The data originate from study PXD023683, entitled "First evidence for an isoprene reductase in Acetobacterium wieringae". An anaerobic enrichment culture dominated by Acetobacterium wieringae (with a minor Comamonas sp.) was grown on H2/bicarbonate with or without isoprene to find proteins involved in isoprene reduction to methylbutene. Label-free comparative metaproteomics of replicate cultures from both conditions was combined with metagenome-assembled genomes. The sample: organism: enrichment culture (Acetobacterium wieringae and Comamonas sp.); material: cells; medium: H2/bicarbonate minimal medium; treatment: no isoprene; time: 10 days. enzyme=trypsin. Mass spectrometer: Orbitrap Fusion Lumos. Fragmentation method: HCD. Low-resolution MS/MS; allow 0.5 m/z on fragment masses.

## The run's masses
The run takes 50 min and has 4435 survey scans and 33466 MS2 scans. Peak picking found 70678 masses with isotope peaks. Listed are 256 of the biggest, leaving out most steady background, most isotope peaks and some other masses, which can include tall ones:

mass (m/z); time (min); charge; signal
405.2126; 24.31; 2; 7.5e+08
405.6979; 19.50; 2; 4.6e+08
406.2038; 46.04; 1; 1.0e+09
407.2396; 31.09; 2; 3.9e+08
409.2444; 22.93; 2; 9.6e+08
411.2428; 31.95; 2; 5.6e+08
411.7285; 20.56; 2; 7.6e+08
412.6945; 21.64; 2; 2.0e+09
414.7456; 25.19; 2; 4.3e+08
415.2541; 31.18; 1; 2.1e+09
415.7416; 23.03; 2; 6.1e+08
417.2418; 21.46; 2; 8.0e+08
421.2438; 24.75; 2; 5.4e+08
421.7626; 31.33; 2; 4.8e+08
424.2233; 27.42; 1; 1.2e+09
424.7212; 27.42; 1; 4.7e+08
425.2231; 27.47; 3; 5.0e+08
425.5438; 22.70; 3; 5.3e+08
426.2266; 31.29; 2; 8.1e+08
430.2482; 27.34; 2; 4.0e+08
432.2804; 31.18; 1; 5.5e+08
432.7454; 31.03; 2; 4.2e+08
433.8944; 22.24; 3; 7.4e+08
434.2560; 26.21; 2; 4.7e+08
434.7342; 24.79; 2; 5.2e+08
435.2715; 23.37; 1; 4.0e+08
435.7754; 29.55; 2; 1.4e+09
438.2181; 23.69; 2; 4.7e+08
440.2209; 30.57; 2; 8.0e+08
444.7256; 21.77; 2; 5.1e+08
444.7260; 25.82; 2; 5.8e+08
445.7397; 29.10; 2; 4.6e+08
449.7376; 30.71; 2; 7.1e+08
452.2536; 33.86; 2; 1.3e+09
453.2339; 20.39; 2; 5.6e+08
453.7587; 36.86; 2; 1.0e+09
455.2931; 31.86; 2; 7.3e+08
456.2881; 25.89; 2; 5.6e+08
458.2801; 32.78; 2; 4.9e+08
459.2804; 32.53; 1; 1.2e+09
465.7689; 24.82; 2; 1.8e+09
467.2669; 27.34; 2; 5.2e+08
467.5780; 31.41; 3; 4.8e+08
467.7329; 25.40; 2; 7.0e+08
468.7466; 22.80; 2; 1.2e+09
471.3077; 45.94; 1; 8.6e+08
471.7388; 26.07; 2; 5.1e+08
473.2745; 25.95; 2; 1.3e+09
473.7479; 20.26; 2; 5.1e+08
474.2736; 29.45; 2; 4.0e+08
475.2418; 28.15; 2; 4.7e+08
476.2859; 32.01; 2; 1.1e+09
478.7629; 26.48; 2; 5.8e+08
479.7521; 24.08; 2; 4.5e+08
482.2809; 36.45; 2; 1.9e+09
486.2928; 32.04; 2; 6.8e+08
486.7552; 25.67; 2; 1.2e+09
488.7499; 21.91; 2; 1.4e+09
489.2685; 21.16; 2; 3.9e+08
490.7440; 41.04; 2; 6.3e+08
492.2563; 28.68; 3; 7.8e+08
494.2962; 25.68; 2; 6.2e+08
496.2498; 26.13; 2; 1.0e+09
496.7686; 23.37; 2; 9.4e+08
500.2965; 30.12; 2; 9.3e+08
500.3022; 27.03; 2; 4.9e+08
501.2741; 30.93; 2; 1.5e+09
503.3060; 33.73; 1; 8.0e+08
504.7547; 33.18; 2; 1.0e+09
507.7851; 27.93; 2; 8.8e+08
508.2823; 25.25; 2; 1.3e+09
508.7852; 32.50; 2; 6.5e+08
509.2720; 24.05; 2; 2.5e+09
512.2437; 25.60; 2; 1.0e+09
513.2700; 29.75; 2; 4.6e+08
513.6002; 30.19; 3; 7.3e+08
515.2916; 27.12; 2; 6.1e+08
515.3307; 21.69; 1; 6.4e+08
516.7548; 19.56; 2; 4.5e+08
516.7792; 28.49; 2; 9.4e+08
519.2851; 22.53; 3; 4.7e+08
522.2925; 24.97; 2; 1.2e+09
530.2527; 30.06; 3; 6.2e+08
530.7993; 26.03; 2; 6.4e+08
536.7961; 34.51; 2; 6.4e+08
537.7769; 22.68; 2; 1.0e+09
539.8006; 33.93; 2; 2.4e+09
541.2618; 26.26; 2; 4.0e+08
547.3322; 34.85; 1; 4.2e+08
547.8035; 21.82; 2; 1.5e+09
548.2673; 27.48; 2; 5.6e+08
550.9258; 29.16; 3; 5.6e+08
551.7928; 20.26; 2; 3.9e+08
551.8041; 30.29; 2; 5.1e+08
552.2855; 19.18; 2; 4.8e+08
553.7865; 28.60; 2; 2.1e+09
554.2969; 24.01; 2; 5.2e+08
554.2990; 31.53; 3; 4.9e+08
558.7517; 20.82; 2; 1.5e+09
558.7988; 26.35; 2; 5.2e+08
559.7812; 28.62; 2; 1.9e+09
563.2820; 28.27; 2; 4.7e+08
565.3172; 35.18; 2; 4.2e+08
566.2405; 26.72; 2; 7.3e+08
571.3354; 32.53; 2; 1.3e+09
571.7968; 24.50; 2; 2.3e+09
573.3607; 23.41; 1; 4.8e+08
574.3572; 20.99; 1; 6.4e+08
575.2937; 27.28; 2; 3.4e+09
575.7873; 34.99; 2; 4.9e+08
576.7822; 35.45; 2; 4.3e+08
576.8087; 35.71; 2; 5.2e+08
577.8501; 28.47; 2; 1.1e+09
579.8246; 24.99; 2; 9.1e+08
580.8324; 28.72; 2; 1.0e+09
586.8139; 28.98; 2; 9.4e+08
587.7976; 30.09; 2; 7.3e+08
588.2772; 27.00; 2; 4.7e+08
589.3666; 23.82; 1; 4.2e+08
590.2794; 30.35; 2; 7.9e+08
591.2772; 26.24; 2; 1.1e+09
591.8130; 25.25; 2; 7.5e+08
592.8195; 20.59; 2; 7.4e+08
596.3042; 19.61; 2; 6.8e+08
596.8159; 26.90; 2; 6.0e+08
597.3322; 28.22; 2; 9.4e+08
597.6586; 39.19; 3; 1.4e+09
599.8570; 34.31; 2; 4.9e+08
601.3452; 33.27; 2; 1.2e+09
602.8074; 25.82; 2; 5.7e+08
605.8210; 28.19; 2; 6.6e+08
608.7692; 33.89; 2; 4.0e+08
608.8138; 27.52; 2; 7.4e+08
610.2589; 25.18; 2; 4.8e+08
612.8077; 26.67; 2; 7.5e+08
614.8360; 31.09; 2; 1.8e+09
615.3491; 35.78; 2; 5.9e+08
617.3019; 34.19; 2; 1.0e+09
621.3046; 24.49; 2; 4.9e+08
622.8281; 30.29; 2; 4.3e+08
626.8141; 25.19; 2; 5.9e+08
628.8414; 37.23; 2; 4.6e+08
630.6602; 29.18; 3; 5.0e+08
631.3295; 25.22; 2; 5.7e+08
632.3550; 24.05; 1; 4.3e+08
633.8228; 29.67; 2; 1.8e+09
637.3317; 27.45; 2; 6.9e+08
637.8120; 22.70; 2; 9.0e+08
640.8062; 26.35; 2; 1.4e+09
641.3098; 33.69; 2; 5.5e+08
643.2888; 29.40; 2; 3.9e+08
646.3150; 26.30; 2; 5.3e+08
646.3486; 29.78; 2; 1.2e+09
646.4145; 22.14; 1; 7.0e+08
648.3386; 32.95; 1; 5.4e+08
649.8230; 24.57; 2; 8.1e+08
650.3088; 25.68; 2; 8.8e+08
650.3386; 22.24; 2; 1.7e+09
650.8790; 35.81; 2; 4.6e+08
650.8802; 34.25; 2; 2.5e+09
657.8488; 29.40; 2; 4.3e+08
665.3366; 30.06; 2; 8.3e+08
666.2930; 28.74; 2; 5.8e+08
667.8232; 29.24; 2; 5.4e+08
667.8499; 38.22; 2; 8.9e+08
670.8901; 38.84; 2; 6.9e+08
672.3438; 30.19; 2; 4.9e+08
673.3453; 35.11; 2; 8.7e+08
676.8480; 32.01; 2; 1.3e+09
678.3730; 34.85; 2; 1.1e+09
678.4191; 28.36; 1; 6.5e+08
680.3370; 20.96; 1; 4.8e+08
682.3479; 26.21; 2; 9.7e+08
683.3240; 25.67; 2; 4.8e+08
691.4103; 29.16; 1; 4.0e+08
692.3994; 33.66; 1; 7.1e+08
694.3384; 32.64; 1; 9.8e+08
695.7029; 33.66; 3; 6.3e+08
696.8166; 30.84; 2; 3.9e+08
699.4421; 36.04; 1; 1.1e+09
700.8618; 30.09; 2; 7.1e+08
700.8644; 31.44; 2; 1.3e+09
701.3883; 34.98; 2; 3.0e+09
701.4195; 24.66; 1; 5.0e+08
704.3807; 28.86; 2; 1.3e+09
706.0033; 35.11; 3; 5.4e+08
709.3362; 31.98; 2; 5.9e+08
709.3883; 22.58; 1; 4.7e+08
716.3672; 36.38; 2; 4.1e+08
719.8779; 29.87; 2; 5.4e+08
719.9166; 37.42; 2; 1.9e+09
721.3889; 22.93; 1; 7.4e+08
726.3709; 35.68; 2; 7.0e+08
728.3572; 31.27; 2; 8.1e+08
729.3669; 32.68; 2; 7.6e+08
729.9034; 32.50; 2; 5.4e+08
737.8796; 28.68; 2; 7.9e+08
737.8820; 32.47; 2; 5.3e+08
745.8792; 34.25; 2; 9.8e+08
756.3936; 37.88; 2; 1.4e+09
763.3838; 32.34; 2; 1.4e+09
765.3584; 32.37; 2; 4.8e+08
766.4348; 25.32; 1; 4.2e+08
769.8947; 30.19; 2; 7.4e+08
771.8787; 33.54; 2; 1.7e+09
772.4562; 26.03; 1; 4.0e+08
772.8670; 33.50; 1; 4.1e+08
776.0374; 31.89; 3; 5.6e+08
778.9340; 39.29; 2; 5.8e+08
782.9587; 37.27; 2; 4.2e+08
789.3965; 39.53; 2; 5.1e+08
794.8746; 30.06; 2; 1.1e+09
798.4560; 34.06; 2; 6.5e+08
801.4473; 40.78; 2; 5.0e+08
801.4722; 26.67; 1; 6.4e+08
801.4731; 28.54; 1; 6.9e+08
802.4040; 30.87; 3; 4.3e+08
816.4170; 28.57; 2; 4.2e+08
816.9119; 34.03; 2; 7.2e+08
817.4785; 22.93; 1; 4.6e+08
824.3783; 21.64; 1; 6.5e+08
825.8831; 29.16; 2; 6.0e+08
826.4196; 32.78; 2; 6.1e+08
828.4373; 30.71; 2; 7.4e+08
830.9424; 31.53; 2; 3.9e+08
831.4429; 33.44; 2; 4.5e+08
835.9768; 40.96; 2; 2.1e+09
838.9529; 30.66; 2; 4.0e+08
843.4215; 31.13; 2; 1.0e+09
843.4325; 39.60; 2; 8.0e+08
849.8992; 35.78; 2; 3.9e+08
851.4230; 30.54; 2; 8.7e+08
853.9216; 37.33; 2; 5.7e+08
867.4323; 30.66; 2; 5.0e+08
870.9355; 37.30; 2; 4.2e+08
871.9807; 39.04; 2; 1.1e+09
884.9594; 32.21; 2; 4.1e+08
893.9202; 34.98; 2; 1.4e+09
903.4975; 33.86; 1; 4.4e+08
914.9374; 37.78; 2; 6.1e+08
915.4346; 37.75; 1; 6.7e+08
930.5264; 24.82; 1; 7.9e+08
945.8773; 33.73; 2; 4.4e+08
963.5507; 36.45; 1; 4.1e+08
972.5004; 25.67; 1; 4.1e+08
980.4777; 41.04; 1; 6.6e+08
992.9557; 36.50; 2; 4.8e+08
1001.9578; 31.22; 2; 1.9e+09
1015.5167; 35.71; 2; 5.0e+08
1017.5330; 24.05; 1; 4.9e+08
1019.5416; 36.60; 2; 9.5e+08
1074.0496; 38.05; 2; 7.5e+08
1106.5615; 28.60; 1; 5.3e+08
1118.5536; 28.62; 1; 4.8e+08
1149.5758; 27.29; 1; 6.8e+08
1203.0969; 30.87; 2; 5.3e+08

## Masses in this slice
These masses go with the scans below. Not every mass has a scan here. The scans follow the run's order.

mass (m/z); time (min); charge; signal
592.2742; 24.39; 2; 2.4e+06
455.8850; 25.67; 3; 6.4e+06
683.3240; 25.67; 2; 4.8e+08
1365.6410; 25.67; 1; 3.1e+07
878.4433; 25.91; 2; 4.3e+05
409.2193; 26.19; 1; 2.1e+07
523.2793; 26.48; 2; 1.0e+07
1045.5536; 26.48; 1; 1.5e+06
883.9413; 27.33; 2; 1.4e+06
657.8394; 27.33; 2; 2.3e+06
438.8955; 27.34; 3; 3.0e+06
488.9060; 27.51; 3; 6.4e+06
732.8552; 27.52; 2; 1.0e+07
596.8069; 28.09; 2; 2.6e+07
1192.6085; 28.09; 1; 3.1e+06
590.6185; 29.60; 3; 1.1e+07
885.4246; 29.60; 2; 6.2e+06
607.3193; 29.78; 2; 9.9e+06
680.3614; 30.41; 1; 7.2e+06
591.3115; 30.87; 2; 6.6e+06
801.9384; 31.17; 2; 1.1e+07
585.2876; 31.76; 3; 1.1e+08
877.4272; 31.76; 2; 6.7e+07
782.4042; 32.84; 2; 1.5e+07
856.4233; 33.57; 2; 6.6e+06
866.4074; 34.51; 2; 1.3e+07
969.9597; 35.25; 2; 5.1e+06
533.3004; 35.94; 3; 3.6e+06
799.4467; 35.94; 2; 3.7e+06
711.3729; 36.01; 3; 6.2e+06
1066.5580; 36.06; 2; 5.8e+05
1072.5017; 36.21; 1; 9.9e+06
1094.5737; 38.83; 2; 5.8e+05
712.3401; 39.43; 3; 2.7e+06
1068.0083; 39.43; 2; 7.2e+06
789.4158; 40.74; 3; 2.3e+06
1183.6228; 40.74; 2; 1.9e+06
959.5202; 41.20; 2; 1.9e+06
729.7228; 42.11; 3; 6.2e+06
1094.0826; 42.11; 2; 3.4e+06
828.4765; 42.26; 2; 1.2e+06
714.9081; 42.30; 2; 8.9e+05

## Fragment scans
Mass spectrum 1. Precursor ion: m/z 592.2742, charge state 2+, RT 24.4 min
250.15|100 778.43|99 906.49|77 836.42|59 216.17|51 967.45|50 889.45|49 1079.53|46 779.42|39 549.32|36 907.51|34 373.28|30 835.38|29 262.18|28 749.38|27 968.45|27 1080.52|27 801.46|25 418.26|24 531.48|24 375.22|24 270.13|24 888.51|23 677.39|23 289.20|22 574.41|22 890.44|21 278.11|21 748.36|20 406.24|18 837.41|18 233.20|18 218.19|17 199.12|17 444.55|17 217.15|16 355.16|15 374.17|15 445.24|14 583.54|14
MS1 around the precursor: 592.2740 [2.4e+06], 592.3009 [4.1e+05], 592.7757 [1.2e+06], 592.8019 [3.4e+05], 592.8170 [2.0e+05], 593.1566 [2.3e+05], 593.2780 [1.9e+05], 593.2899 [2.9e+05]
Fragment assignments: a2 = 250.15, y7 = 778.43, y8 = 906.49, y8-NH3 = 889.45, y7 iso1 = 779.42, y5 = 549.32, y8 iso1 = 907.51, b6-NH3 = 749.38, y4 = 418.26, y8-H2O = 888.51, y6 = 677.39, y3 = 289.20, y8-NH3 iso1 = 890.44, b2 = 278.11, b6-H2O = 748.36, b3 = 406.24, y2 = 218.19, prec-H2O++ = 583.54
Peptide candidates:
1. NYQTQMEAAK, probability 0.99

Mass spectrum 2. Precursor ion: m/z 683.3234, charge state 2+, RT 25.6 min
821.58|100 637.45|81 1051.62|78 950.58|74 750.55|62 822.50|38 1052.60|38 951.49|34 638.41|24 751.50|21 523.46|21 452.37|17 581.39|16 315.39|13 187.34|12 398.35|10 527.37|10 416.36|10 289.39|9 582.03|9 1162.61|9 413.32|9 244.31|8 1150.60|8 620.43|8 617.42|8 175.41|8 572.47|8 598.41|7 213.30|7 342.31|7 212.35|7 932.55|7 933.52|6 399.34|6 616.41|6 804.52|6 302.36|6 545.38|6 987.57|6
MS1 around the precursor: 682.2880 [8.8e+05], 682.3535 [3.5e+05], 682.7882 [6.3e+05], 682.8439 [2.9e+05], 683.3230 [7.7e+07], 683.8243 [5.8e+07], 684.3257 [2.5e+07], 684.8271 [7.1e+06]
Fragment assignments: y7 = 821.58, y5 = 637.45, y9 = 1051.62, y8 = 950.58, y6 = 750.55, y7 iso1 = 822.50, y9 iso1 = 1052.60, y8 iso1 = 951.49, y5 iso1 = 638.41, y6 iso1 = 751.50, y4 = 523.46, y3 = 452.37, y10-H2O++ = 581.39, b3 = 315.39, b2 = 187.34, b4-H2O = 398.35, b5-H2O = 527.37, b4 = 416.36, y2 = 289.39, y10-NH3 = 1162.61, y5-NH3 = 620.43, y1 = 175.41, b6-H2O = 598.41, y8-H2O = 932.55, b6 = 616.41, y7-NH3 = 804.52, b5 = 545.38
Peptide candidates:
1. ADQTEAINAYNR, probability 0.99

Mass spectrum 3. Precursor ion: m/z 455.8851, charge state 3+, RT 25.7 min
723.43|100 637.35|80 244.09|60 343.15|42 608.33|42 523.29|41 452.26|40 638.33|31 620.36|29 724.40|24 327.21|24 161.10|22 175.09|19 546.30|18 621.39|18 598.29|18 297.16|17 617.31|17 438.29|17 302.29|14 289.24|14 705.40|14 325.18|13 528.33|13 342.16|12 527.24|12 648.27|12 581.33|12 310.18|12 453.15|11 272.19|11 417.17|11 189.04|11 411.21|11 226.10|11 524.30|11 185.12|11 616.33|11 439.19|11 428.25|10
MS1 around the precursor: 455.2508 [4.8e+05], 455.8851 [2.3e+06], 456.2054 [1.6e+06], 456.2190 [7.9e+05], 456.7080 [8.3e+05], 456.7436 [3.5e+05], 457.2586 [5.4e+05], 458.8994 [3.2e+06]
Same neutral mass as scan 2, in a different charge state and at about the same time. Recurring here: that scan's b6, y1, y2, y3, y4 and y5.
Fragment assignments: y5 = 637.35, y4 = 523.29, y3 = 452.26, y5 iso1 = 638.33, y5-NH3 = 620.36, y1 = 175.09, b6-H2O = 598.29, b3-H2O = 297.16, y2 = 289.24, b5-H2O = 527.24, y3 iso1 = 453.15, y2-NH3 = 272.19, y7++ = 411.21, y4 iso1 = 524.30, b6 = 616.33
Peptide candidates:
1. ADQTEAINAYNR, probability 0.99

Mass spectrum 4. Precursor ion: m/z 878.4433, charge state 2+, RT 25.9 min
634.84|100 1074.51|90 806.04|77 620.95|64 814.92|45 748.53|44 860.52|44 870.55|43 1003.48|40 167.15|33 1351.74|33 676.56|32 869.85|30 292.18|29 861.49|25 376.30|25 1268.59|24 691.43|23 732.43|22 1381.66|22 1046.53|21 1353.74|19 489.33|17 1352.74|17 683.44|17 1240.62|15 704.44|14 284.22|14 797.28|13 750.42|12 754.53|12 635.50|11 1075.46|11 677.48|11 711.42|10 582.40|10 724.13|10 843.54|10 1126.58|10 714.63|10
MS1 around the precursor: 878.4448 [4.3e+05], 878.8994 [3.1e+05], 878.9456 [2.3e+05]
Fragment assignments: b8 = 860.52, y11 = 1351.74, y11++ = 676.56, prec-H2O++ = 869.85, b3 = 292.18, b8 iso1 = 861.49, y11 iso1 = 1352.74, y6-NH3 = 750.42, b13++ or y12-H2O++ = 724.13, y9 = 1126.58
Peptide candidates:
1. AYGLPKETEEEKAYK, probability 0.90

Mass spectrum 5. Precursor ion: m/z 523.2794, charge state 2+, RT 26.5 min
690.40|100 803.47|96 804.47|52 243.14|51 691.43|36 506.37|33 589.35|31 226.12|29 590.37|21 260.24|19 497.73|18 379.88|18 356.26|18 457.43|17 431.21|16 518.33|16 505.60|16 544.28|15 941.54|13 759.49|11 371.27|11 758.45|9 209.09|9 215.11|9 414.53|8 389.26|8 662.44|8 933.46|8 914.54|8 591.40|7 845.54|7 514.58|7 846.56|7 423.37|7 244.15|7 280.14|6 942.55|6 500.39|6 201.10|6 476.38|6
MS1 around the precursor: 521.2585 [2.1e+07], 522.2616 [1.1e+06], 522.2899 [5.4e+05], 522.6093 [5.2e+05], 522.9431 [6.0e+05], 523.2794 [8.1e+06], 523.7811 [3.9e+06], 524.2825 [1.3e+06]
Fragment assignments: y6 = 690.40, y7 = 803.47, y7 iso1 = 804.47, b2 = 243.14, y6 iso1 = 691.43, y5 = 589.35, b2-NH3 = 226.12, y2 = 260.24, b3 = 356.26, y8-H2O++ or b4 = 457.43, y4 = 518.33, y3-H2O = 371.27, a7 = 758.45, a2 = 215.11, y3 = 389.26, y8-NH3 = 914.54
Peptide candidates:
1. NQLTAEEIK, probability 0.99

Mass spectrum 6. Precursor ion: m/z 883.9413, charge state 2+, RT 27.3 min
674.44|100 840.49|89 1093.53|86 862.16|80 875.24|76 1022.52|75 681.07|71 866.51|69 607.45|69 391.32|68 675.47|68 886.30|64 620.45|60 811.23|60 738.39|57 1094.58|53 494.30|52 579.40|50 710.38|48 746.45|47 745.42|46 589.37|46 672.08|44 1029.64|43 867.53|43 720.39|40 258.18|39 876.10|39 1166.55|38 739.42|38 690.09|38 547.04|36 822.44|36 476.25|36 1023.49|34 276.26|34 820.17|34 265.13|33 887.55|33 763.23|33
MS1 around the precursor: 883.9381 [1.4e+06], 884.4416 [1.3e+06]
Fragment assignments: y6 = 674.44, b10 = 1093.53, prec-H2O++ = 875.24, b9 = 1022.52, b7 = 738.39, b10 iso1 = 1094.58, y7 = 745.42, y9 = 1029.64, b7-H2O = 720.39, y10 = 1166.55, b9 iso1 = 1023.49, y2 = 276.26
Peptide candidates:
1. ALEESAHFHAPSTIEK, probability 0.90

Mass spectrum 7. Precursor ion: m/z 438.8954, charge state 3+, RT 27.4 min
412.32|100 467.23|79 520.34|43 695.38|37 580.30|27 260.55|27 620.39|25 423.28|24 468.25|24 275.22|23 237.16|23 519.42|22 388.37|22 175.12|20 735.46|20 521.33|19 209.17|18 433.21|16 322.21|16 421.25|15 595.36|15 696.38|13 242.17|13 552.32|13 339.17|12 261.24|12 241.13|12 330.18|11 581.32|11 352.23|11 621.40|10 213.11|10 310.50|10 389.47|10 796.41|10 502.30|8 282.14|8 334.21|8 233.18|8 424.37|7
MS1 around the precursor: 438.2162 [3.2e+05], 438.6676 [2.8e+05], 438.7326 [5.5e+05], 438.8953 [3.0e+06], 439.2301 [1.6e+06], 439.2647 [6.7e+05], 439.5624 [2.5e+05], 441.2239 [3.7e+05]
Fragment assignments: b4 = 467.23, b6 = 695.38, b5 = 580.30, y5 = 620.39, b4 iso1 = 468.25, y2 = 275.22, b2 = 237.16, y4 = 519.42, y3 = 388.37, y6 = 735.46, a2 = 209.17, prec-H2O+++ = 433.21, y8+++ = 322.21, b6 iso1 = 696.38, b6-H2O++ = 339.17, b5 iso1 = 581.32, b3 = 352.23, y5 iso1 = 621.40, b7 = 796.41, y4-NH3 = 502.30, b3-H2O = 334.21
Peptide candidates:
1. HVDDLDTMIKK, probability 0.99

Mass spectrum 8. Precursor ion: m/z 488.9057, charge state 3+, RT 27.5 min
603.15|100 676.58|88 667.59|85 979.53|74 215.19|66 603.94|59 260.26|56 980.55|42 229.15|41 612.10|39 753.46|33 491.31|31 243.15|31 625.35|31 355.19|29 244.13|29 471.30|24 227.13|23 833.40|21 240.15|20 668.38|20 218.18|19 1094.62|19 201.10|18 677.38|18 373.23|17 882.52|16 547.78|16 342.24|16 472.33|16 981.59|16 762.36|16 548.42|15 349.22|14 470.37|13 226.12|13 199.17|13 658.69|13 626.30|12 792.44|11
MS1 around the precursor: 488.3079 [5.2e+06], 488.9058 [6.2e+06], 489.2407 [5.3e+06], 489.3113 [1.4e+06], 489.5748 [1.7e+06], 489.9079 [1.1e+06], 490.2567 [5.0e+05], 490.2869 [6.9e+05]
Fragment assignments: y11++ = 676.58, y8 = 979.53, a2 = 215.19, y8 iso1 = 980.55, y10++ = 612.10, y6 = 753.46, b2 = 243.15, y5 = 625.35, y2 = 218.18, y9 = 1094.62, y2-NH3 = 201.10, y7 = 882.52, y9++ = 547.78, y3 = 349.22, y5 iso1 = 626.30
Peptide candidates:
1. LEQDPEKFEMAK, probability 0.99

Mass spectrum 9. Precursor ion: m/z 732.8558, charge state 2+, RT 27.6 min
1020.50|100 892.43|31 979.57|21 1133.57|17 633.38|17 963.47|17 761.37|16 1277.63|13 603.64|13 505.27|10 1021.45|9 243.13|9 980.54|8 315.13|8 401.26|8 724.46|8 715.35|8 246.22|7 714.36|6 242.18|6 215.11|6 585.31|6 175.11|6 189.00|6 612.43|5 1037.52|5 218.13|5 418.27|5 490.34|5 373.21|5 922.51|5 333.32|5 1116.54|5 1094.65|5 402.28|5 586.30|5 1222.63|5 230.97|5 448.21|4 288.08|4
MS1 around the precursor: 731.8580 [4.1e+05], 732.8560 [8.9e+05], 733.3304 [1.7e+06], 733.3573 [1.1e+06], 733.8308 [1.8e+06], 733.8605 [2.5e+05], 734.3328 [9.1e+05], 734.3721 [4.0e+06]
The same neutral mass as scan 8, at another charge and at about the same time. The peaks in common include scan 8's b2, y2, y8 and y9.
Fragment assignments: y8 = 979.57, b2 = 243.13, y8 iso1 = 980.54, a2 = 215.11, y2 = 218.13, y8++ = 490.34, b9 = 1116.54, y9 = 1094.65, y10 = 1222.63
Peptide candidates:
1. LEQDPEKFEMAK, probability 0.90

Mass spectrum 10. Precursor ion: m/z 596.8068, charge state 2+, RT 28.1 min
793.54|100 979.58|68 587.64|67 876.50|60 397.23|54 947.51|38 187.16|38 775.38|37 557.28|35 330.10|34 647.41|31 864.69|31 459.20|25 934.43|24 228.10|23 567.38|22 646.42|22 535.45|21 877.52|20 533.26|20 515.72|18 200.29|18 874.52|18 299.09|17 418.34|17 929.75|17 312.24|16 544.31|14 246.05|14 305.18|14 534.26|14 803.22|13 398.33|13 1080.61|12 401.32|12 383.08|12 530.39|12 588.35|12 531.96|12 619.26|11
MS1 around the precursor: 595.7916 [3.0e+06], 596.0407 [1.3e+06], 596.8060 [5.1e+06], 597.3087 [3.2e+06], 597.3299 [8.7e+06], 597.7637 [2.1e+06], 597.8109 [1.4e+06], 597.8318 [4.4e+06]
Fragment assignments: prec-H2O++ = 587.64, y8 = 876.50, y9 = 947.51, y2-NH3 = 187.16, y7 or b8 = 775.38, b3-H2O = 228.10, y6 = 646.42, y8 iso1 = 877.52, y5 = 533.26, b4-H2O = 299.09, y4 = 418.34, y11-H2O++ = 544.31, b3 = 246.05, y3 = 305.18
Peptide candidates:
1. SGTATEIDITGK, probability 0.99

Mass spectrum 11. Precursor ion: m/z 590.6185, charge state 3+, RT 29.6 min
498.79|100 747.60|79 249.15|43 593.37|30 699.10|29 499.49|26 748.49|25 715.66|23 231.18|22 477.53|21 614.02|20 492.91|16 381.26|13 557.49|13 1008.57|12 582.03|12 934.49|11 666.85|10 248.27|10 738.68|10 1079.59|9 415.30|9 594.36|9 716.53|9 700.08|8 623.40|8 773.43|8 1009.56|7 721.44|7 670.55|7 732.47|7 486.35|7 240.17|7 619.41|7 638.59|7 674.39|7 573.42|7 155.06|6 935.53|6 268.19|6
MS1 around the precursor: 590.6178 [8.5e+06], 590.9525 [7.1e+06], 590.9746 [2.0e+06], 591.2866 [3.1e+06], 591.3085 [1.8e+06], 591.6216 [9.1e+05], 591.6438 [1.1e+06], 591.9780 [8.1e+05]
Fragment assignments: y14+++ = 498.79, y14++ = 747.60, a2 = 249.15, y5 = 593.37, y13++ = 699.10, y11++ = 614.02, y3 = 381.26, y9 = 1008.57, y8-NH3 = 934.49, y14-H2O++ = 738.68, y10 = 1079.59, y5 iso1 = 594.36, y9 iso1 = 1009.56, y6 = 721.44, y12++ = 670.55, y8-NH3 iso1 = 935.53
Peptide candidates:
1. EFPGIM(ox)AGTEKPDYAK, probability 0.99

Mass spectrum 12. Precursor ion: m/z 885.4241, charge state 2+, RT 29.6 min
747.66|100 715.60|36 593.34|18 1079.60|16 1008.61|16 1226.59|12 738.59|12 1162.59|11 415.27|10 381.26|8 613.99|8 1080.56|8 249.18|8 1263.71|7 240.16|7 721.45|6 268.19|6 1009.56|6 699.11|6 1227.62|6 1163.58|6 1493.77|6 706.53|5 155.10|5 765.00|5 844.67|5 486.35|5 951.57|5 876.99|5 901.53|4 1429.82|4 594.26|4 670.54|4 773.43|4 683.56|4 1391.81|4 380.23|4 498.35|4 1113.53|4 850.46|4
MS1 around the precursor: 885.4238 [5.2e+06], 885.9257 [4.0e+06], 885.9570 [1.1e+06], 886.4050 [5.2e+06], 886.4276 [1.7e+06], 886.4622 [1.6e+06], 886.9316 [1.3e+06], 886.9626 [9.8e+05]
The same neutral mass as scan 11, in a different charge state and at about the same time. Recurring here: that scan's y5, y6, y9, y10, y11++, y12++, y13++ and y14++.
Fragment assignments: y14++ = 747.66, y5 = 593.34, y10 = 1079.60, y9 = 1008.61, y11 = 1226.59, y14-H2O++ = 738.59, y3 = 381.26, y11++ = 613.99, y10 iso1 = 1080.56, a2 = 249.18, y6 = 721.45, y9 iso1 = 1009.56, y13++ = 699.11, y11 iso1 = 1227.62, y14 = 1493.77, y8 = 951.57, y5 iso1 = 594.26, y12++ = 670.54, y7 = 850.46
Peptide candidates:
1. EFPGIM(ox)AGTEKPDYAK, probability 0.99

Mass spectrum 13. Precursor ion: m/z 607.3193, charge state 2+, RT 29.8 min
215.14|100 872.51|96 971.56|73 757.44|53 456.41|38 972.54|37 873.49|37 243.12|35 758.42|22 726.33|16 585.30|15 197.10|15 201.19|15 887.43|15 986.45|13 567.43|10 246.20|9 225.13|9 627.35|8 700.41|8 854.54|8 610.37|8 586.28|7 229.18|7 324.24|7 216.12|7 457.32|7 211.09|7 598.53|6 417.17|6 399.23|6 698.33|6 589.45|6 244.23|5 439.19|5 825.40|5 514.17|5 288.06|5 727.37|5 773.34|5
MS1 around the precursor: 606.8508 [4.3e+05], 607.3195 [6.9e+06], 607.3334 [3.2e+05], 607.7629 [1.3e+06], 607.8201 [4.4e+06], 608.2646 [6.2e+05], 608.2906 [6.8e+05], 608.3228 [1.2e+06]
Fragment assignments: a2 = 215.14, y8 = 872.51, y9 = 971.56, y7 = 757.44, y4 = 456.41, y9 iso1 = 972.54, y8 iso1 = 873.49, b2 = 243.12, y5 = 585.30, y5-H2O = 567.43, y2 = 246.20, b2-H2O = 225.13, y6 = 700.41, y8-H2O = 854.54, y5 iso1 = 586.28, y2-NH3 = 229.18, b3-H2O = 324.24, prec-H2O++ = 598.53, b4-H2O = 439.19, b5 = 514.17
Peptide candidates:
1. EIVDGDEPLVK, probability 0.99

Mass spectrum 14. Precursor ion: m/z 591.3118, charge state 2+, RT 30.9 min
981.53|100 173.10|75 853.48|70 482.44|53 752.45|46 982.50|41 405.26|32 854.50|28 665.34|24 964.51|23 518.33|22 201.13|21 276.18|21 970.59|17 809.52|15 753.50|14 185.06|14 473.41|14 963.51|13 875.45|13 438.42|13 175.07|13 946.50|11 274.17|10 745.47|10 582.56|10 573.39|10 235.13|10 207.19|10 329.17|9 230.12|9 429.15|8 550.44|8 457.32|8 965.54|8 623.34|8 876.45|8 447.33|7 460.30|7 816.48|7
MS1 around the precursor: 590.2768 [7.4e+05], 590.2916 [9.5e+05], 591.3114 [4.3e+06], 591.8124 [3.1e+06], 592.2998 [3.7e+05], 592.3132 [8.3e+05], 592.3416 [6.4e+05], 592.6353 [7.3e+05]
Fragment assignments: y8 = 981.53, a2 = 173.10, y7 = 853.48, y8-H2O++ = 482.44, y6 = 752.45, y8 iso1 = 982.50, y3 = 405.26, y7 iso1 = 854.50, y5 = 665.34, y8-NH3 = 964.51, y4 = 518.33, b2 = 201.13, y2 = 276.18, y6 iso1 = 753.50, y8-H2O = 963.51, y1 = 175.07, prec-H2O++ = 582.56, b3 = 329.17, y8-NH3 iso1 = 965.54
Peptide candidates:
1. TVQTSFLETR, probability 0.99

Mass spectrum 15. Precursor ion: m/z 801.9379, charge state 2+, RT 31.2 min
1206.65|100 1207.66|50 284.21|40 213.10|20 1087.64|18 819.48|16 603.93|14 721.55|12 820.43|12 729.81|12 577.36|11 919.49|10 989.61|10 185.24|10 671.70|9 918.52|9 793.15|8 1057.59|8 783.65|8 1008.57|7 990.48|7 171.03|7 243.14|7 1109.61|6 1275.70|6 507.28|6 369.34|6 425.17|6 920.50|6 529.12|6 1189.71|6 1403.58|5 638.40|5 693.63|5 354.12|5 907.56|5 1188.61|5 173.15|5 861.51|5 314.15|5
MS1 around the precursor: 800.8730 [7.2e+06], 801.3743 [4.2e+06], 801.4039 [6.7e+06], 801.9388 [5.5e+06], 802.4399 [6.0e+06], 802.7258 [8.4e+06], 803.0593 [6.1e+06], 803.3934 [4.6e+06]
Fragment assignments: y12 = 1206.65, y12 iso1 = 1207.66, b3 = 284.21, b2 = 213.10, y12++ = 603.93, y8 = 820.43, b6-H2O = 577.36, a2 = 185.24, prec-H2O++ = 793.15, b8 = 783.65, y10 = 1008.57, y11 = 1109.61, a4 = 369.34, y12-NH3 = 1189.71, y9 = 907.56, y12-H2O = 1188.61
Peptide candidates:
1. LVAIPTTSGTASEVTR, probability 0.90

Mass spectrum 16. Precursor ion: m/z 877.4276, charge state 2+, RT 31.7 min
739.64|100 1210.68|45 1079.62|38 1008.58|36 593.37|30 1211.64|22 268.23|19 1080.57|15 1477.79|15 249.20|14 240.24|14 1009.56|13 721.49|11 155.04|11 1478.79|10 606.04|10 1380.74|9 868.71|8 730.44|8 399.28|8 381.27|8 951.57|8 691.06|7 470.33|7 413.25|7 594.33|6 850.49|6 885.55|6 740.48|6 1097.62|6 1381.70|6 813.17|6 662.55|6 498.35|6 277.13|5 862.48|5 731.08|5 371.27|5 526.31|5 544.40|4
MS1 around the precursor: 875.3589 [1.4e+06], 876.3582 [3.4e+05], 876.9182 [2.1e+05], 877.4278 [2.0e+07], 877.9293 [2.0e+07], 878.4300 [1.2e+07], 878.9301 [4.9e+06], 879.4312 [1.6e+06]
Relative to scan 12, the neutral mass is about 15.99 Da lighter. Shared peaks include that scan's y3, y5, y6, y7, y8, y9 and y10. Moved by the same mass, divided by the ion's charge: that scan's y11 to 1210.68, y11++ to 606.04, y12++ to 662.55, y13++ to 691.06, y14 to 1477.79.
Fragment assignments: y14++ = 739.64, y11 = 1210.68, y10 = 1079.62, y9 = 1008.58, y5 = 593.37, y11 iso1 = 1211.64, y10 iso1 = 1080.57, y14 = 1477.79, a2 = 249.20, y9 iso1 = 1009.56, y6 = 721.49, y14 iso1 = 1478.79, y11++ = 606.04, y13 = 1380.74, prec-H2O++ = 868.71, y14-H2O++ = 730.44, y3 = 381.27, y8 = 951.57, y13++ = 691.06, b4-H2O = 413.25, y5 iso1 = 594.33, y7 = 850.49, y13 iso1 = 1381.70, y15++ = 813.17, y12++ = 662.55, b2 = 277.13, b5-H2O = 526.31, b5 = 544.40
Peptide candidates:
1. EFPGIMAGTEKPDYAK, probability 0.99

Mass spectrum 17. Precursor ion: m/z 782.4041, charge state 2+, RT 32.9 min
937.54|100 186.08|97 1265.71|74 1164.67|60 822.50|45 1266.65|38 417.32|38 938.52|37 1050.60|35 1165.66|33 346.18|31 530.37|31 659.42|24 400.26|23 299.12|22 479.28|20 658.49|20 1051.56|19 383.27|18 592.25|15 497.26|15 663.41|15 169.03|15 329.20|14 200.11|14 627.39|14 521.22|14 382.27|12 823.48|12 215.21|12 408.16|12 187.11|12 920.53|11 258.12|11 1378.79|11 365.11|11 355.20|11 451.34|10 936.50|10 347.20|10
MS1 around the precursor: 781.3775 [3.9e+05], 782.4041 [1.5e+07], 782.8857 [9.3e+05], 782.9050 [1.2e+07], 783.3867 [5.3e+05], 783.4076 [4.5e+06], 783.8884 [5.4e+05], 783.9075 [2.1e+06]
Fragment assignments: y8 = 937.54, b2 = 186.08, y11 = 1265.71, y10 = 1164.67, y7 = 822.50, y11 iso1 = 1266.65, y4 = 417.32, y8 iso1 = 938.52, y9 = 1050.60, y10 iso1 = 1165.66, y3 = 346.18, y5 = 530.37, y6 = 659.42, b4 = 400.26, b3 = 299.12, y9 iso1 = 1051.56, b4-NH3 = 383.27, b5-NH3 = 497.26, b2-NH3 = 169.03, y3-NH3 = 329.20, b6 = 627.39, b4-H2O = 382.27, y7 iso1 = 823.48, y8-NH3 = 920.53, y2-NH3 = 258.12, y12 = 1378.79
Peptide candidates:
1. ANITNIDYELAAQK, probability 0.99

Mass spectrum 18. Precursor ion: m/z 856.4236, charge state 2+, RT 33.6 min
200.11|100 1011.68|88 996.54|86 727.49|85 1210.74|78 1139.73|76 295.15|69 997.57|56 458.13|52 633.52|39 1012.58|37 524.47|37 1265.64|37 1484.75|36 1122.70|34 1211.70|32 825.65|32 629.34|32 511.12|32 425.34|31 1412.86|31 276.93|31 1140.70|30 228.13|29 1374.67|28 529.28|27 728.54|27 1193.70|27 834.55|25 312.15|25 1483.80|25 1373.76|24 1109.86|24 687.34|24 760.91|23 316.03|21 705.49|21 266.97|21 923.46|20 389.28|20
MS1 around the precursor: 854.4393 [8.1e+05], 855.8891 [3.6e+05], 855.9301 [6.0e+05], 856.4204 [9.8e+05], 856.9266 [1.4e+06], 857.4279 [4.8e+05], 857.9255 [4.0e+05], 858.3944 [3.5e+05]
Fragment assignments: a2 = 200.11, y8 = 997.57, y13 = 1484.75, y10 = 1211.70, b2 = 228.13, y10-H2O = 1193.70, y7 = 834.55, y6-H2O or a7 = 687.34, y6 = 705.49
Peptide candidates:
1. NIADSTIYQ(deam)TEQSLK, probability 0.75
2. something unlisted, probability 0.25

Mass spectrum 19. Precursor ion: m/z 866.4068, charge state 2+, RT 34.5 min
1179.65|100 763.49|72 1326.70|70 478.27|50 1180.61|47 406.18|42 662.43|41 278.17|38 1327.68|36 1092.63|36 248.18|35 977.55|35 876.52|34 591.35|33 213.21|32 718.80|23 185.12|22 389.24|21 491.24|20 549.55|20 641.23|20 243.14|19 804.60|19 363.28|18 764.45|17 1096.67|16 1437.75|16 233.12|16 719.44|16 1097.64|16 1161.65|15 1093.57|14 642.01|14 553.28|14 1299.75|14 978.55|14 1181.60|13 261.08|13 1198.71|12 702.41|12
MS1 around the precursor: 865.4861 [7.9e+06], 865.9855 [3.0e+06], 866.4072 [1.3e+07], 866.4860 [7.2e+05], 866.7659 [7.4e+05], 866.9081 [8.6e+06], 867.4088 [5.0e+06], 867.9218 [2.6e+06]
Fragment assignments: y11 = 1179.65, y7 = 763.49, y12 = 1326.70, y4 = 478.27, y11 iso1 = 1180.61, b3 = 406.18, y6 = 662.43, b2 = 278.17, y12 iso1 = 1327.68, y10 = 1092.63, y2 = 248.18, y9 = 977.55, y8 = 876.52, y5 = 591.35, b3-NH3 = 389.24, y3 = 363.28, y7 iso1 = 764.45, y13-NH3 = 1437.75, y11-H2O = 1161.65, y10 iso1 = 1093.57, b4 = 553.28, y9 iso1 = 978.55, b2-NH3 = 261.08
Peptide candidates:
1. YNQFSDTLTAIDDTK, probability 0.99

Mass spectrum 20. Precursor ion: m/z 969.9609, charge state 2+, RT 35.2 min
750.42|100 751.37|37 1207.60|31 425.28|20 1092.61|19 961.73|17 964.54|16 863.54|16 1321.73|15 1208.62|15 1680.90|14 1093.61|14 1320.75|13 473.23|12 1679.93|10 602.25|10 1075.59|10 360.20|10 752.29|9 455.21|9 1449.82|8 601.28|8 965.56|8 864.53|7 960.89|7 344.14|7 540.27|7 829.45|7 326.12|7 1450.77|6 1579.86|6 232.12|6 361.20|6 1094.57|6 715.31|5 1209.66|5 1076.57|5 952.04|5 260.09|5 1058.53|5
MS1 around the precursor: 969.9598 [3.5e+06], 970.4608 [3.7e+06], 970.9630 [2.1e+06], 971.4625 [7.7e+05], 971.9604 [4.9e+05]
Fragment assignments: y6 = 750.42, y6 iso1 = 751.37, y10 = 1207.60, y3 = 425.28, y9 = 1092.61, y8 = 964.54, y7 = 863.54, y10 iso1 = 1208.62, y9 iso1 = 1093.61, y11 = 1320.75, b4-NH3 = 473.23, y14 = 1679.93, b5-NH3 = 602.25, y9-NH3 = 1075.59, y12 = 1449.82, b5-H2O = 601.28, y8 iso1 = 965.56, y7 iso1 = 864.53, prec-H2O++ = 960.89, b3-NH3 = 344.14, y4 = 540.27, b7-H2O = 829.45, y12 iso1 = 1450.77, a2 = 232.12, b3 = 361.20, b6-NH3 = 715.31, b2 = 260.09, b9-H2O = 1058.53
Peptide candidates:
1. QMTEELDQTIPLDYSR, probability 0.99

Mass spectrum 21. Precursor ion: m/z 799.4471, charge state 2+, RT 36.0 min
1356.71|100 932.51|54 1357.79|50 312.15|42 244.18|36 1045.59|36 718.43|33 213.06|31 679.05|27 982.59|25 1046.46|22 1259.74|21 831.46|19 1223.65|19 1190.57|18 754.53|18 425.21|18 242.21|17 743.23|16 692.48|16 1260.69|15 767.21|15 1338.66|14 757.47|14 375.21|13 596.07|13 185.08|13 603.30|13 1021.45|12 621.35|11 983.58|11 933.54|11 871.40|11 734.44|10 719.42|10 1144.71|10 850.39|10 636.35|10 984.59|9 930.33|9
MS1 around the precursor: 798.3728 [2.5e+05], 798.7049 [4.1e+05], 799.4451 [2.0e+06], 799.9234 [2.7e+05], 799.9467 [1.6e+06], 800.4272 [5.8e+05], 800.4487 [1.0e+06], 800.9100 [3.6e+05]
Fragment assignments: y12 = 1356.71, y8 = 932.51, y12 iso1 = 1357.79, y2 = 244.18, y9 = 1045.59, y6 = 718.43, y12++ = 679.05, y9 iso1 = 1046.46, y11 = 1259.74, y7 = 831.46, b11 = 1223.65, b2 = 242.21, y13++ = 743.23, y11 iso1 = 1260.69, y12-H2O = 1338.66, y3 = 375.21, y5 = 603.30, y11-H2O++ = 621.35, y8 iso1 = 933.54, y6 iso1 = 719.42, y10 = 1144.71
Peptide candidates:
1. LKPDVLTLDVEMPK, probability 0.99

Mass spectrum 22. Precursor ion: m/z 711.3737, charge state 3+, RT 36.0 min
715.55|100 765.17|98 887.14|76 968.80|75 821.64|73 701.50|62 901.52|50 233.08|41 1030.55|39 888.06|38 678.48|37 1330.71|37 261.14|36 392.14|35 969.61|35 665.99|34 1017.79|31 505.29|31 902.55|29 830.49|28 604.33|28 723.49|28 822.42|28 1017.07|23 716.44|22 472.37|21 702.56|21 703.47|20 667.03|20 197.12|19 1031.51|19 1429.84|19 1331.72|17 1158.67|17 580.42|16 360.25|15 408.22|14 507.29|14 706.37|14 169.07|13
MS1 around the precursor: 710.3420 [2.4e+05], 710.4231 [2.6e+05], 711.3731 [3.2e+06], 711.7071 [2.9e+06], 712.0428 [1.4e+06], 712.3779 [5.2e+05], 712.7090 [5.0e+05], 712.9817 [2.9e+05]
Fragment assignments: y14++ = 715.55, y15++ = 765.17, y17++ = 887.14, y18++ = 968.80, y16++ = 821.64, y7 = 701.50, y9 = 901.52, y10 = 1030.55, y19+++ = 678.48, y13 = 1330.71, y13++ = 665.99, y9 iso1 = 902.55, y8 = 830.49, b5 = 604.33, y19++ = 1017.07, y4 = 472.37, y7 iso1 = 702.56, b2 = 197.12, y10 iso1 = 1031.51, y14 = 1429.84, y13 iso1 = 1331.72, y11 = 1158.67, b3 = 360.25, y14-H2O++ = 706.37
Peptide candidates:
1. VPYMLVVGDKEAEGGDLALR, probability 0.99

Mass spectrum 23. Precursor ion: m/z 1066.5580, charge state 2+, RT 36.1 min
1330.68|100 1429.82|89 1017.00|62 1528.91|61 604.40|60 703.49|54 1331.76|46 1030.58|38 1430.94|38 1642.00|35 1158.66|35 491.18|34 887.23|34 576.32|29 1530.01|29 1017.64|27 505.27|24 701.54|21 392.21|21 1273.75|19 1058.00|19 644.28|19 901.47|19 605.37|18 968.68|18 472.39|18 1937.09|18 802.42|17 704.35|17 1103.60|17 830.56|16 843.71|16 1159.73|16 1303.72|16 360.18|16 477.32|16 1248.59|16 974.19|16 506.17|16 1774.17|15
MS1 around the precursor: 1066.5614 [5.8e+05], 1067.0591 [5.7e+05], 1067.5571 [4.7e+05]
The same neutral mass as scan 22, in a different charge state and at about the same time. Shared peaks include that scan's y9, y10, y11, y13, y14, y17++, y18++ and y19++.
Fragment assignments: y13 = 1330.68, y14 = 1429.82, y19++ = 1017.00, y15 = 1528.91, b5 = 604.40, b6 = 703.49, y13 iso1 = 1331.76, y10 = 1030.58, y14 iso1 = 1430.94, y16 = 1642.00, y11 = 1158.66, b4 = 491.18, y17++ = 887.23, a5 = 576.32, y15 iso1 = 1530.01, y7 = 701.54, y12 = 1273.75, y6 = 644.28, y9 = 901.47, b5 iso1 = 605.37, y18++ = 968.68, y4 = 472.39, b7 = 802.42, b6 iso1 = 704.35, y8 = 830.56, y11 iso1 = 1159.73, b3 = 360.18
Peptide candidates:
1. VPYMLVVGDKEAEGGDLALR, probability 0.99

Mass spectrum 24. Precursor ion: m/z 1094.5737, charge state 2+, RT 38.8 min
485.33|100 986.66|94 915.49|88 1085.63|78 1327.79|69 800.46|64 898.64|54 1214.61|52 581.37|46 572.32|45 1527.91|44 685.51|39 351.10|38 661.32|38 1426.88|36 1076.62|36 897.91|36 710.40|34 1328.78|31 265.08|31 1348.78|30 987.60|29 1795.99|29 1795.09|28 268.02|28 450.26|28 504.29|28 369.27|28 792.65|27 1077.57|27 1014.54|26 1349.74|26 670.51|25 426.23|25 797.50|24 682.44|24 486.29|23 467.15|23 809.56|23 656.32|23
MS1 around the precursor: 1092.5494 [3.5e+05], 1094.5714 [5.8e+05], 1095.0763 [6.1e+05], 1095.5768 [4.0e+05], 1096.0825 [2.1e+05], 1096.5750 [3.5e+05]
Fragment assignments: y5 = 485.33, y10 = 986.66, y9 = 915.49, y13 = 1327.79, y8 = 800.46, y12 = 1214.61, y6 = 572.32, y15 = 1527.91, y7 = 685.51, b6 = 661.32, y14 = 1426.88, y18++ = 897.91, y13 iso1 = 1328.78, b2 = 265.08, y10 iso1 = 987.60, y18 iso1 = 1795.99, y18 = 1795.09, y5 iso1 = 486.29
Peptide candidates:
1. TYEPGITVLEVAN(deam)DISPGLAK, probability 0.99

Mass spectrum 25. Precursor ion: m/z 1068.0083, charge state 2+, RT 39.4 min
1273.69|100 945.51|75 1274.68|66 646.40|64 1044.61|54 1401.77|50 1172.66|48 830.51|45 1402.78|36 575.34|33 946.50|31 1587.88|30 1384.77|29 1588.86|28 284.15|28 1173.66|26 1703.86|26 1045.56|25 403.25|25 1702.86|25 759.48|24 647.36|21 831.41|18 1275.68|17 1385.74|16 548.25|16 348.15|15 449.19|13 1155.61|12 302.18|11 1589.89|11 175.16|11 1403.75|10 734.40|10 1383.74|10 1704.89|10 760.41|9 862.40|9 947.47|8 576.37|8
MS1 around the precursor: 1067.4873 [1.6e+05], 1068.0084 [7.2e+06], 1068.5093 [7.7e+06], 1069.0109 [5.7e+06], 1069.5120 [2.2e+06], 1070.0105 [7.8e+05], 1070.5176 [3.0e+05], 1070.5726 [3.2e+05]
Fragment assignments: y12 = 1273.69, y9 = 945.51, y12 iso1 = 1274.68, y6 = 646.40, y10 = 1044.61, y13 = 1401.77, y11 = 1172.66, y8 = 830.51, y13 iso1 = 1402.78, y5 = 575.34, y9 iso1 = 946.50, y14 = 1587.88, y13-NH3 = 1384.77, y14 iso1 = 1588.86, b3-H2O = 284.15, y11 iso1 = 1173.66, y15 iso1 = 1703.86, y10 iso1 = 1045.56, y3 = 403.25, y15 = 1702.86, y7 = 759.48, y6 iso1 = 647.36, y8 iso1 = 831.41, y13-NH3 iso1 = 1385.74, b5 = 548.25, y11-NH3 = 1155.61, b3 = 302.18, y1 = 175.16, b6 = 734.40, y13-H2O = 1383.74, y7 iso1 = 760.41, b7 = 862.40, y5 iso1 = 576.37
Peptide candidates:
1. VTTMDWQTQVDAIAGDVER, probability 0.99

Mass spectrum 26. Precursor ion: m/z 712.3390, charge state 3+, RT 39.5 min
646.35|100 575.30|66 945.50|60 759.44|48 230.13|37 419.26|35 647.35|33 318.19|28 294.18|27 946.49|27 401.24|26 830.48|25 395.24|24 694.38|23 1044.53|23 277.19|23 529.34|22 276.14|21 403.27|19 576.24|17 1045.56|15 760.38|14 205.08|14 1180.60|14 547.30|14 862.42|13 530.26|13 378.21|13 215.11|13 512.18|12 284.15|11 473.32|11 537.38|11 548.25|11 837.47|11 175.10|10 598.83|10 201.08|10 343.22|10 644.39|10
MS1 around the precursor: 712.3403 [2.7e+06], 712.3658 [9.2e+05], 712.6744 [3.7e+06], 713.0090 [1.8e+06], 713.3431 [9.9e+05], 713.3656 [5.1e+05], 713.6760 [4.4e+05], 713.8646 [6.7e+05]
The same neutral mass as scan 25, in a different charge state and at about the same time. Recurring here: scan 25's y1, y3, y5, y6, y7, y8, y9 and y10.
Fragment assignments: y6 = 646.35, y5 = 575.30, y9 = 945.50, y7 = 759.44, y6 iso1 = 647.35, y9 iso1 = 946.49, y8 = 830.48, y10 = 1044.53, y3 = 403.27, y5 iso1 = 576.24, y10 iso1 = 1045.56, y7 iso1 = 760.38, b7 = 862.42, b3-H2O = 284.15, y9++ = 473.32, b9-H2O++ = 537.38, y1 = 175.10, b2 = 201.08, b11-H2O++ = 644.39
Peptide candidates:
1. VTTMDWQTQVDAIAGDVER, probability 0.99

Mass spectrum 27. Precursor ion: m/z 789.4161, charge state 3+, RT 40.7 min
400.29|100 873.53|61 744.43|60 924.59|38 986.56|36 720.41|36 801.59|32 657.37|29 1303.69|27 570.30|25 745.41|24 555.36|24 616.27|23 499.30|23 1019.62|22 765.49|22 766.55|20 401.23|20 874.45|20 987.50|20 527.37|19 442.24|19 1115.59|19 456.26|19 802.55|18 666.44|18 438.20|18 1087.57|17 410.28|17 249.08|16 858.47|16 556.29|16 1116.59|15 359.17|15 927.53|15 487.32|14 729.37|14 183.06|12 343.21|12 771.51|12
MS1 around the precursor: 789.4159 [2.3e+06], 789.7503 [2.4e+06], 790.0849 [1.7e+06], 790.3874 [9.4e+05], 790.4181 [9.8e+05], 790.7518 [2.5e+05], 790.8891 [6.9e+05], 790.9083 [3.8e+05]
Fragment assignments: y3 = 400.29, y8 = 873.53, y7 = 744.43, y9 = 986.56, y14++ = 801.59, y6 = 657.37, y5 = 570.30, y7 iso1 = 745.41, b6 = 555.36, y4 = 499.30, b8 = 765.49, y3 iso1 = 401.23, y8 iso1 = 874.45, y9 iso1 = 987.50, a6 = 527.37, y10 = 1115.59, b5 = 456.26, b5-H2O = 438.20, b21-H2O++ = 1087.57, y10 iso1 = 1116.59
Peptide candidates:
1. LGGLDVPIPFNQELESSAVPQR, probability 0.99

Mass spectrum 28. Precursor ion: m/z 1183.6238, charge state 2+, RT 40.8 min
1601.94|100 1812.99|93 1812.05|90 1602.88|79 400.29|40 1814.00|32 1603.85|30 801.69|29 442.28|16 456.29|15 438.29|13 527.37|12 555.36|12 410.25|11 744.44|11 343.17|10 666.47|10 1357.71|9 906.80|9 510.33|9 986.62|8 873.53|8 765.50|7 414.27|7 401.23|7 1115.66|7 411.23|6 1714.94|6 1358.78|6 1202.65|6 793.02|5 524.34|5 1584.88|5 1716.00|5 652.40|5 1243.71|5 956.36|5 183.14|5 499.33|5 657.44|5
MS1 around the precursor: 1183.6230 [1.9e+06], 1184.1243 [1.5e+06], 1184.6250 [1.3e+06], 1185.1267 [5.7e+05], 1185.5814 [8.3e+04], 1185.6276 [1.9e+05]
Same neutral mass as scan 27, at another charge and at about the same time. Shared peaks include that scan's y3, y4, y6, y7, y8, y9, y10 and y14++.
Fragment assignments: y14 = 1601.94, y16 iso1 = 1812.99, y16 = 1812.05, y14 iso1 = 1602.88, y3 = 400.29, y14++ = 801.69, b5 = 456.29, b5-H2O = 438.29, a6 = 527.37, b6 = 555.36, y7 = 744.44, y12 = 1357.71, y16++ = 906.80, y9 = 986.62, y8 = 873.53, b8 = 765.50, y3 iso1 = 401.23, y10 = 1115.66, y15 = 1714.94, y12 iso1 = 1358.78, y14-NH3 = 1584.88, y15 iso1 = 1716.00, b7 = 652.40, y11 = 1243.71, y17++ = 956.36, y4 = 499.33, y6 = 657.44
Peptide candidates:
1. LGGLDVPIPFNQELESSAVPQR, probability 0.99

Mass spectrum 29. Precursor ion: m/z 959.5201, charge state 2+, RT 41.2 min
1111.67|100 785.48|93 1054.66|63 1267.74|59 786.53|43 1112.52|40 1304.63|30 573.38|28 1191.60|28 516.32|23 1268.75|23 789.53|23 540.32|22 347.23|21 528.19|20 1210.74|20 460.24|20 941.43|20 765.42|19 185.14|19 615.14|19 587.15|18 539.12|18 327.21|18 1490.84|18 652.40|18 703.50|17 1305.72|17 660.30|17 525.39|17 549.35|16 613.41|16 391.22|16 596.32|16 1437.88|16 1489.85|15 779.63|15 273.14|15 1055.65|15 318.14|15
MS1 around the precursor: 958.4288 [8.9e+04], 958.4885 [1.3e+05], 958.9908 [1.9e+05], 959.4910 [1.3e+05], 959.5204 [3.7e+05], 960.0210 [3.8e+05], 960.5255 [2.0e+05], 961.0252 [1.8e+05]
Fragment assignments: y11 = 1111.67, y7 = 785.48, y10 = 1054.66, y13 = 1267.74, y7 iso1 = 786.53, y11 iso1 = 1112.52, y5 = 573.38, y13 iso1 = 1268.75, b8-H2O = 789.53, y3 = 347.23, y12 = 1210.74, y4 = 460.24, y15 = 1437.88, y10 iso1 = 1055.65, b3 = 318.14
Peptide candidates:
1. GIFYGIGVGPGDPDLLTVK, probability 0.99

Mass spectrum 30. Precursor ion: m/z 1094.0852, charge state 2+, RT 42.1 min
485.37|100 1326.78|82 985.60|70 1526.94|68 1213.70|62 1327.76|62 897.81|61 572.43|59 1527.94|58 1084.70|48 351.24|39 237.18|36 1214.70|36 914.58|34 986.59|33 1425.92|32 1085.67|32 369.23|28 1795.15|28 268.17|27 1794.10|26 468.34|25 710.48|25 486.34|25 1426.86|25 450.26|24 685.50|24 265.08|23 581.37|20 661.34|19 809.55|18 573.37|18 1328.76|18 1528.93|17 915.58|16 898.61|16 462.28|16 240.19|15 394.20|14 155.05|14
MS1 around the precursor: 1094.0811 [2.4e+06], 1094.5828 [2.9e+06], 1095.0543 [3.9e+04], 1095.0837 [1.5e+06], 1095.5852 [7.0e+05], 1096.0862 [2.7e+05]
Compared with scan 24, this peptide measures about 0.98 Da lighter. Recurring here: that scan's b2, b6, y5, y6, y7 and y18++.
Fragment assignments: y5 = 485.37, y13 = 1326.78, y10 = 985.60, y15 = 1526.94, y12 = 1213.70, y13 iso1 = 1327.76, y18++ = 897.81, y6 = 572.43, y15 iso1 = 1527.94, y11 = 1084.70, a2 = 237.18, y12 iso1 = 1214.70, y9 = 914.58, y10 iso1 = 986.59, y14 = 1425.92, y18 iso1 = 1795.15, y18 = 1794.10, y5-NH3 = 468.34, y5 iso1 = 486.34, y14 iso1 = 1426.86, y7 = 685.50, b2 = 265.08, b6 = 661.34, y6 iso1 = 573.37, y9 iso1 = 915.58, b3 = 394.20
Peptide candidates:
1. TYEPGITVLEVANDISPGLAK, probability 0.99

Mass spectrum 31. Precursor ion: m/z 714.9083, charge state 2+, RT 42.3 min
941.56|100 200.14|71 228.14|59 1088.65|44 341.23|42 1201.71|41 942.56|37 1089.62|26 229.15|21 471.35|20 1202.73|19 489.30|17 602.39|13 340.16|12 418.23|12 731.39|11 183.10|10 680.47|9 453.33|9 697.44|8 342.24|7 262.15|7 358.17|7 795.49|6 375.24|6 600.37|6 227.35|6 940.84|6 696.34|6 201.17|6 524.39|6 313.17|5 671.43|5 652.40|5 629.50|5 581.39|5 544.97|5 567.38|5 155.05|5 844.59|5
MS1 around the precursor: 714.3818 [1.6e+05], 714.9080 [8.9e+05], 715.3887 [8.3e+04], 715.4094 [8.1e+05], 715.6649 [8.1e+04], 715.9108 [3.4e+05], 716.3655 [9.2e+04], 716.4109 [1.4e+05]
Fragment assignments: y9 = 941.56, a2 = 200.14, b2 = 228.14, y10 = 1088.65, b3 = 341.23, y11 = 1201.71, y9 iso1 = 942.56, y10 iso1 = 1089.62, y11 iso1 = 1202.73, y5 = 489.30, y6 = 602.39, y4 = 418.23, y7 = 731.39, b6-H2O = 680.47, y2 = 262.15, a3 = 313.17, y10++ = 544.97, b5-H2O = 567.38, y8 = 844.59
Peptide candidates:
1. NILFPLEIAGVDK, probability 0.99

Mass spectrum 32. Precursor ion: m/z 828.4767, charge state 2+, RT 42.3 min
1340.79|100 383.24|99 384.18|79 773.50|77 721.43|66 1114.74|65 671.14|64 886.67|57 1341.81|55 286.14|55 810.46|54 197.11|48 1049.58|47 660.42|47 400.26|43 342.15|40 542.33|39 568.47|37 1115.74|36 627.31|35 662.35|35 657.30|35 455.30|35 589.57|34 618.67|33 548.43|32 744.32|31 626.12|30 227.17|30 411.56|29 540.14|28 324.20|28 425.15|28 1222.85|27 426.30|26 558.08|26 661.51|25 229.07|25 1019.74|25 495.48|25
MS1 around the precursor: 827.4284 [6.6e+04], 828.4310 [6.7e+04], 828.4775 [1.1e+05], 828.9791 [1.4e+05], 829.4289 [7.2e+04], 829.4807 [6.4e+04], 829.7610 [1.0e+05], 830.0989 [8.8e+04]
Fragment assignments: y12 = 1340.79, y7 = 773.50, y13++ = 721.43, y10 = 1114.74, y12++ = 671.14, y8 = 886.67, y12 iso1 = 1341.81, b2-H2O = 197.11, b10-H2O = 1049.58, y6 = 660.42, b5 = 542.33, y10 iso1 = 1115.74, b6 = 657.30, y5 = 589.57, y10++ = 558.08, y6 iso1 = 661.51
Peptide candidates:
1. ITTPEDLIIAESIIK, probability 0.99

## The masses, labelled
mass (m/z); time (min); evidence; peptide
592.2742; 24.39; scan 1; NYQTQMEAAK
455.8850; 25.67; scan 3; ADQTEAINAYNR
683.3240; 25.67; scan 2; ADQTEAINAYNR
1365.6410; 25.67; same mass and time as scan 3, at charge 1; ADQTEAINAYNR
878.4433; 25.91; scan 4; AYGLPKETEEEKAYK
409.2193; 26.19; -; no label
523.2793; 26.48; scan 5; NQLTAEEIK
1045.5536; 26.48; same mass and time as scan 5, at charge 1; NQLTAEEIK
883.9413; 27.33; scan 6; ALEESAHFHAPSTIEK
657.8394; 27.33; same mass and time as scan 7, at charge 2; HVDDLDTMIKK
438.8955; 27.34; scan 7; HVDDLDTMIKK
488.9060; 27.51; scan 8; LEQDPEKFEMAK
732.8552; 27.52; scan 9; LEQDPEKFEMAK
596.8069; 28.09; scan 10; SGTATEIDITGK
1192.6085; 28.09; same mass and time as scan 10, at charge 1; SGTATEIDITGK
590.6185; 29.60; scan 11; EFPGIM(ox)AGTEKPDYAK
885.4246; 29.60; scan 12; EFPGIM(ox)AGTEKPDYAK
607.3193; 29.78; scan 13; EIVDGDEPLVK
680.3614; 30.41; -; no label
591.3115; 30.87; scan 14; TVQTSFLETR
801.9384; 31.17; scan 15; LVAIPTTSGTASEVTR
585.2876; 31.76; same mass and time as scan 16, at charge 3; EFPGIMAGTEKPDYAK
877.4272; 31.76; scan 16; EFPGIMAGTEKPDYAK
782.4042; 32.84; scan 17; ANITNIDYELAAQK
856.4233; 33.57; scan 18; NIADSTIYQ(deam)TEQSLK (uncertain)
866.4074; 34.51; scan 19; YNQFSDTLTAIDDTK
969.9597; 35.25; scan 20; QMTEELDQTIPLDYSR
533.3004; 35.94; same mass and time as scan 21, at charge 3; LKPDVLTLDVEMPK
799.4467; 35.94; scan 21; LKPDVLTLDVEMPK
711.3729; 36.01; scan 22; VPYMLVVGDKEAEGGDLALR
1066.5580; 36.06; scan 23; VPYMLVVGDKEAEGGDLALR
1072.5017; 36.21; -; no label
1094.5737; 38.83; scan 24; TYEPGITVLEVAN(deam)DISPGLAK
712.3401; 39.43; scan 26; VTTMDWQTQVDAIAGDVER
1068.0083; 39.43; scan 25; VTTMDWQTQVDAIAGDVER
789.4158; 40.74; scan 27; LGGLDVPIPFNQELESSAVPQR
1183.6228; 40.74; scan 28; LGGLDVPIPFNQELESSAVPQR
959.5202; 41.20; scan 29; GIFYGIGVGPGDPDLLTVK
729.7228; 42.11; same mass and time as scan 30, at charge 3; TYEPGITVLEVANDISPGLAK
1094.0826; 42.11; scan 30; TYEPGITVLEVANDISPGLAK
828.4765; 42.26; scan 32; ITTPEDLIIAESIIK
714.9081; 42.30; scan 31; NILFPLEIAGVDK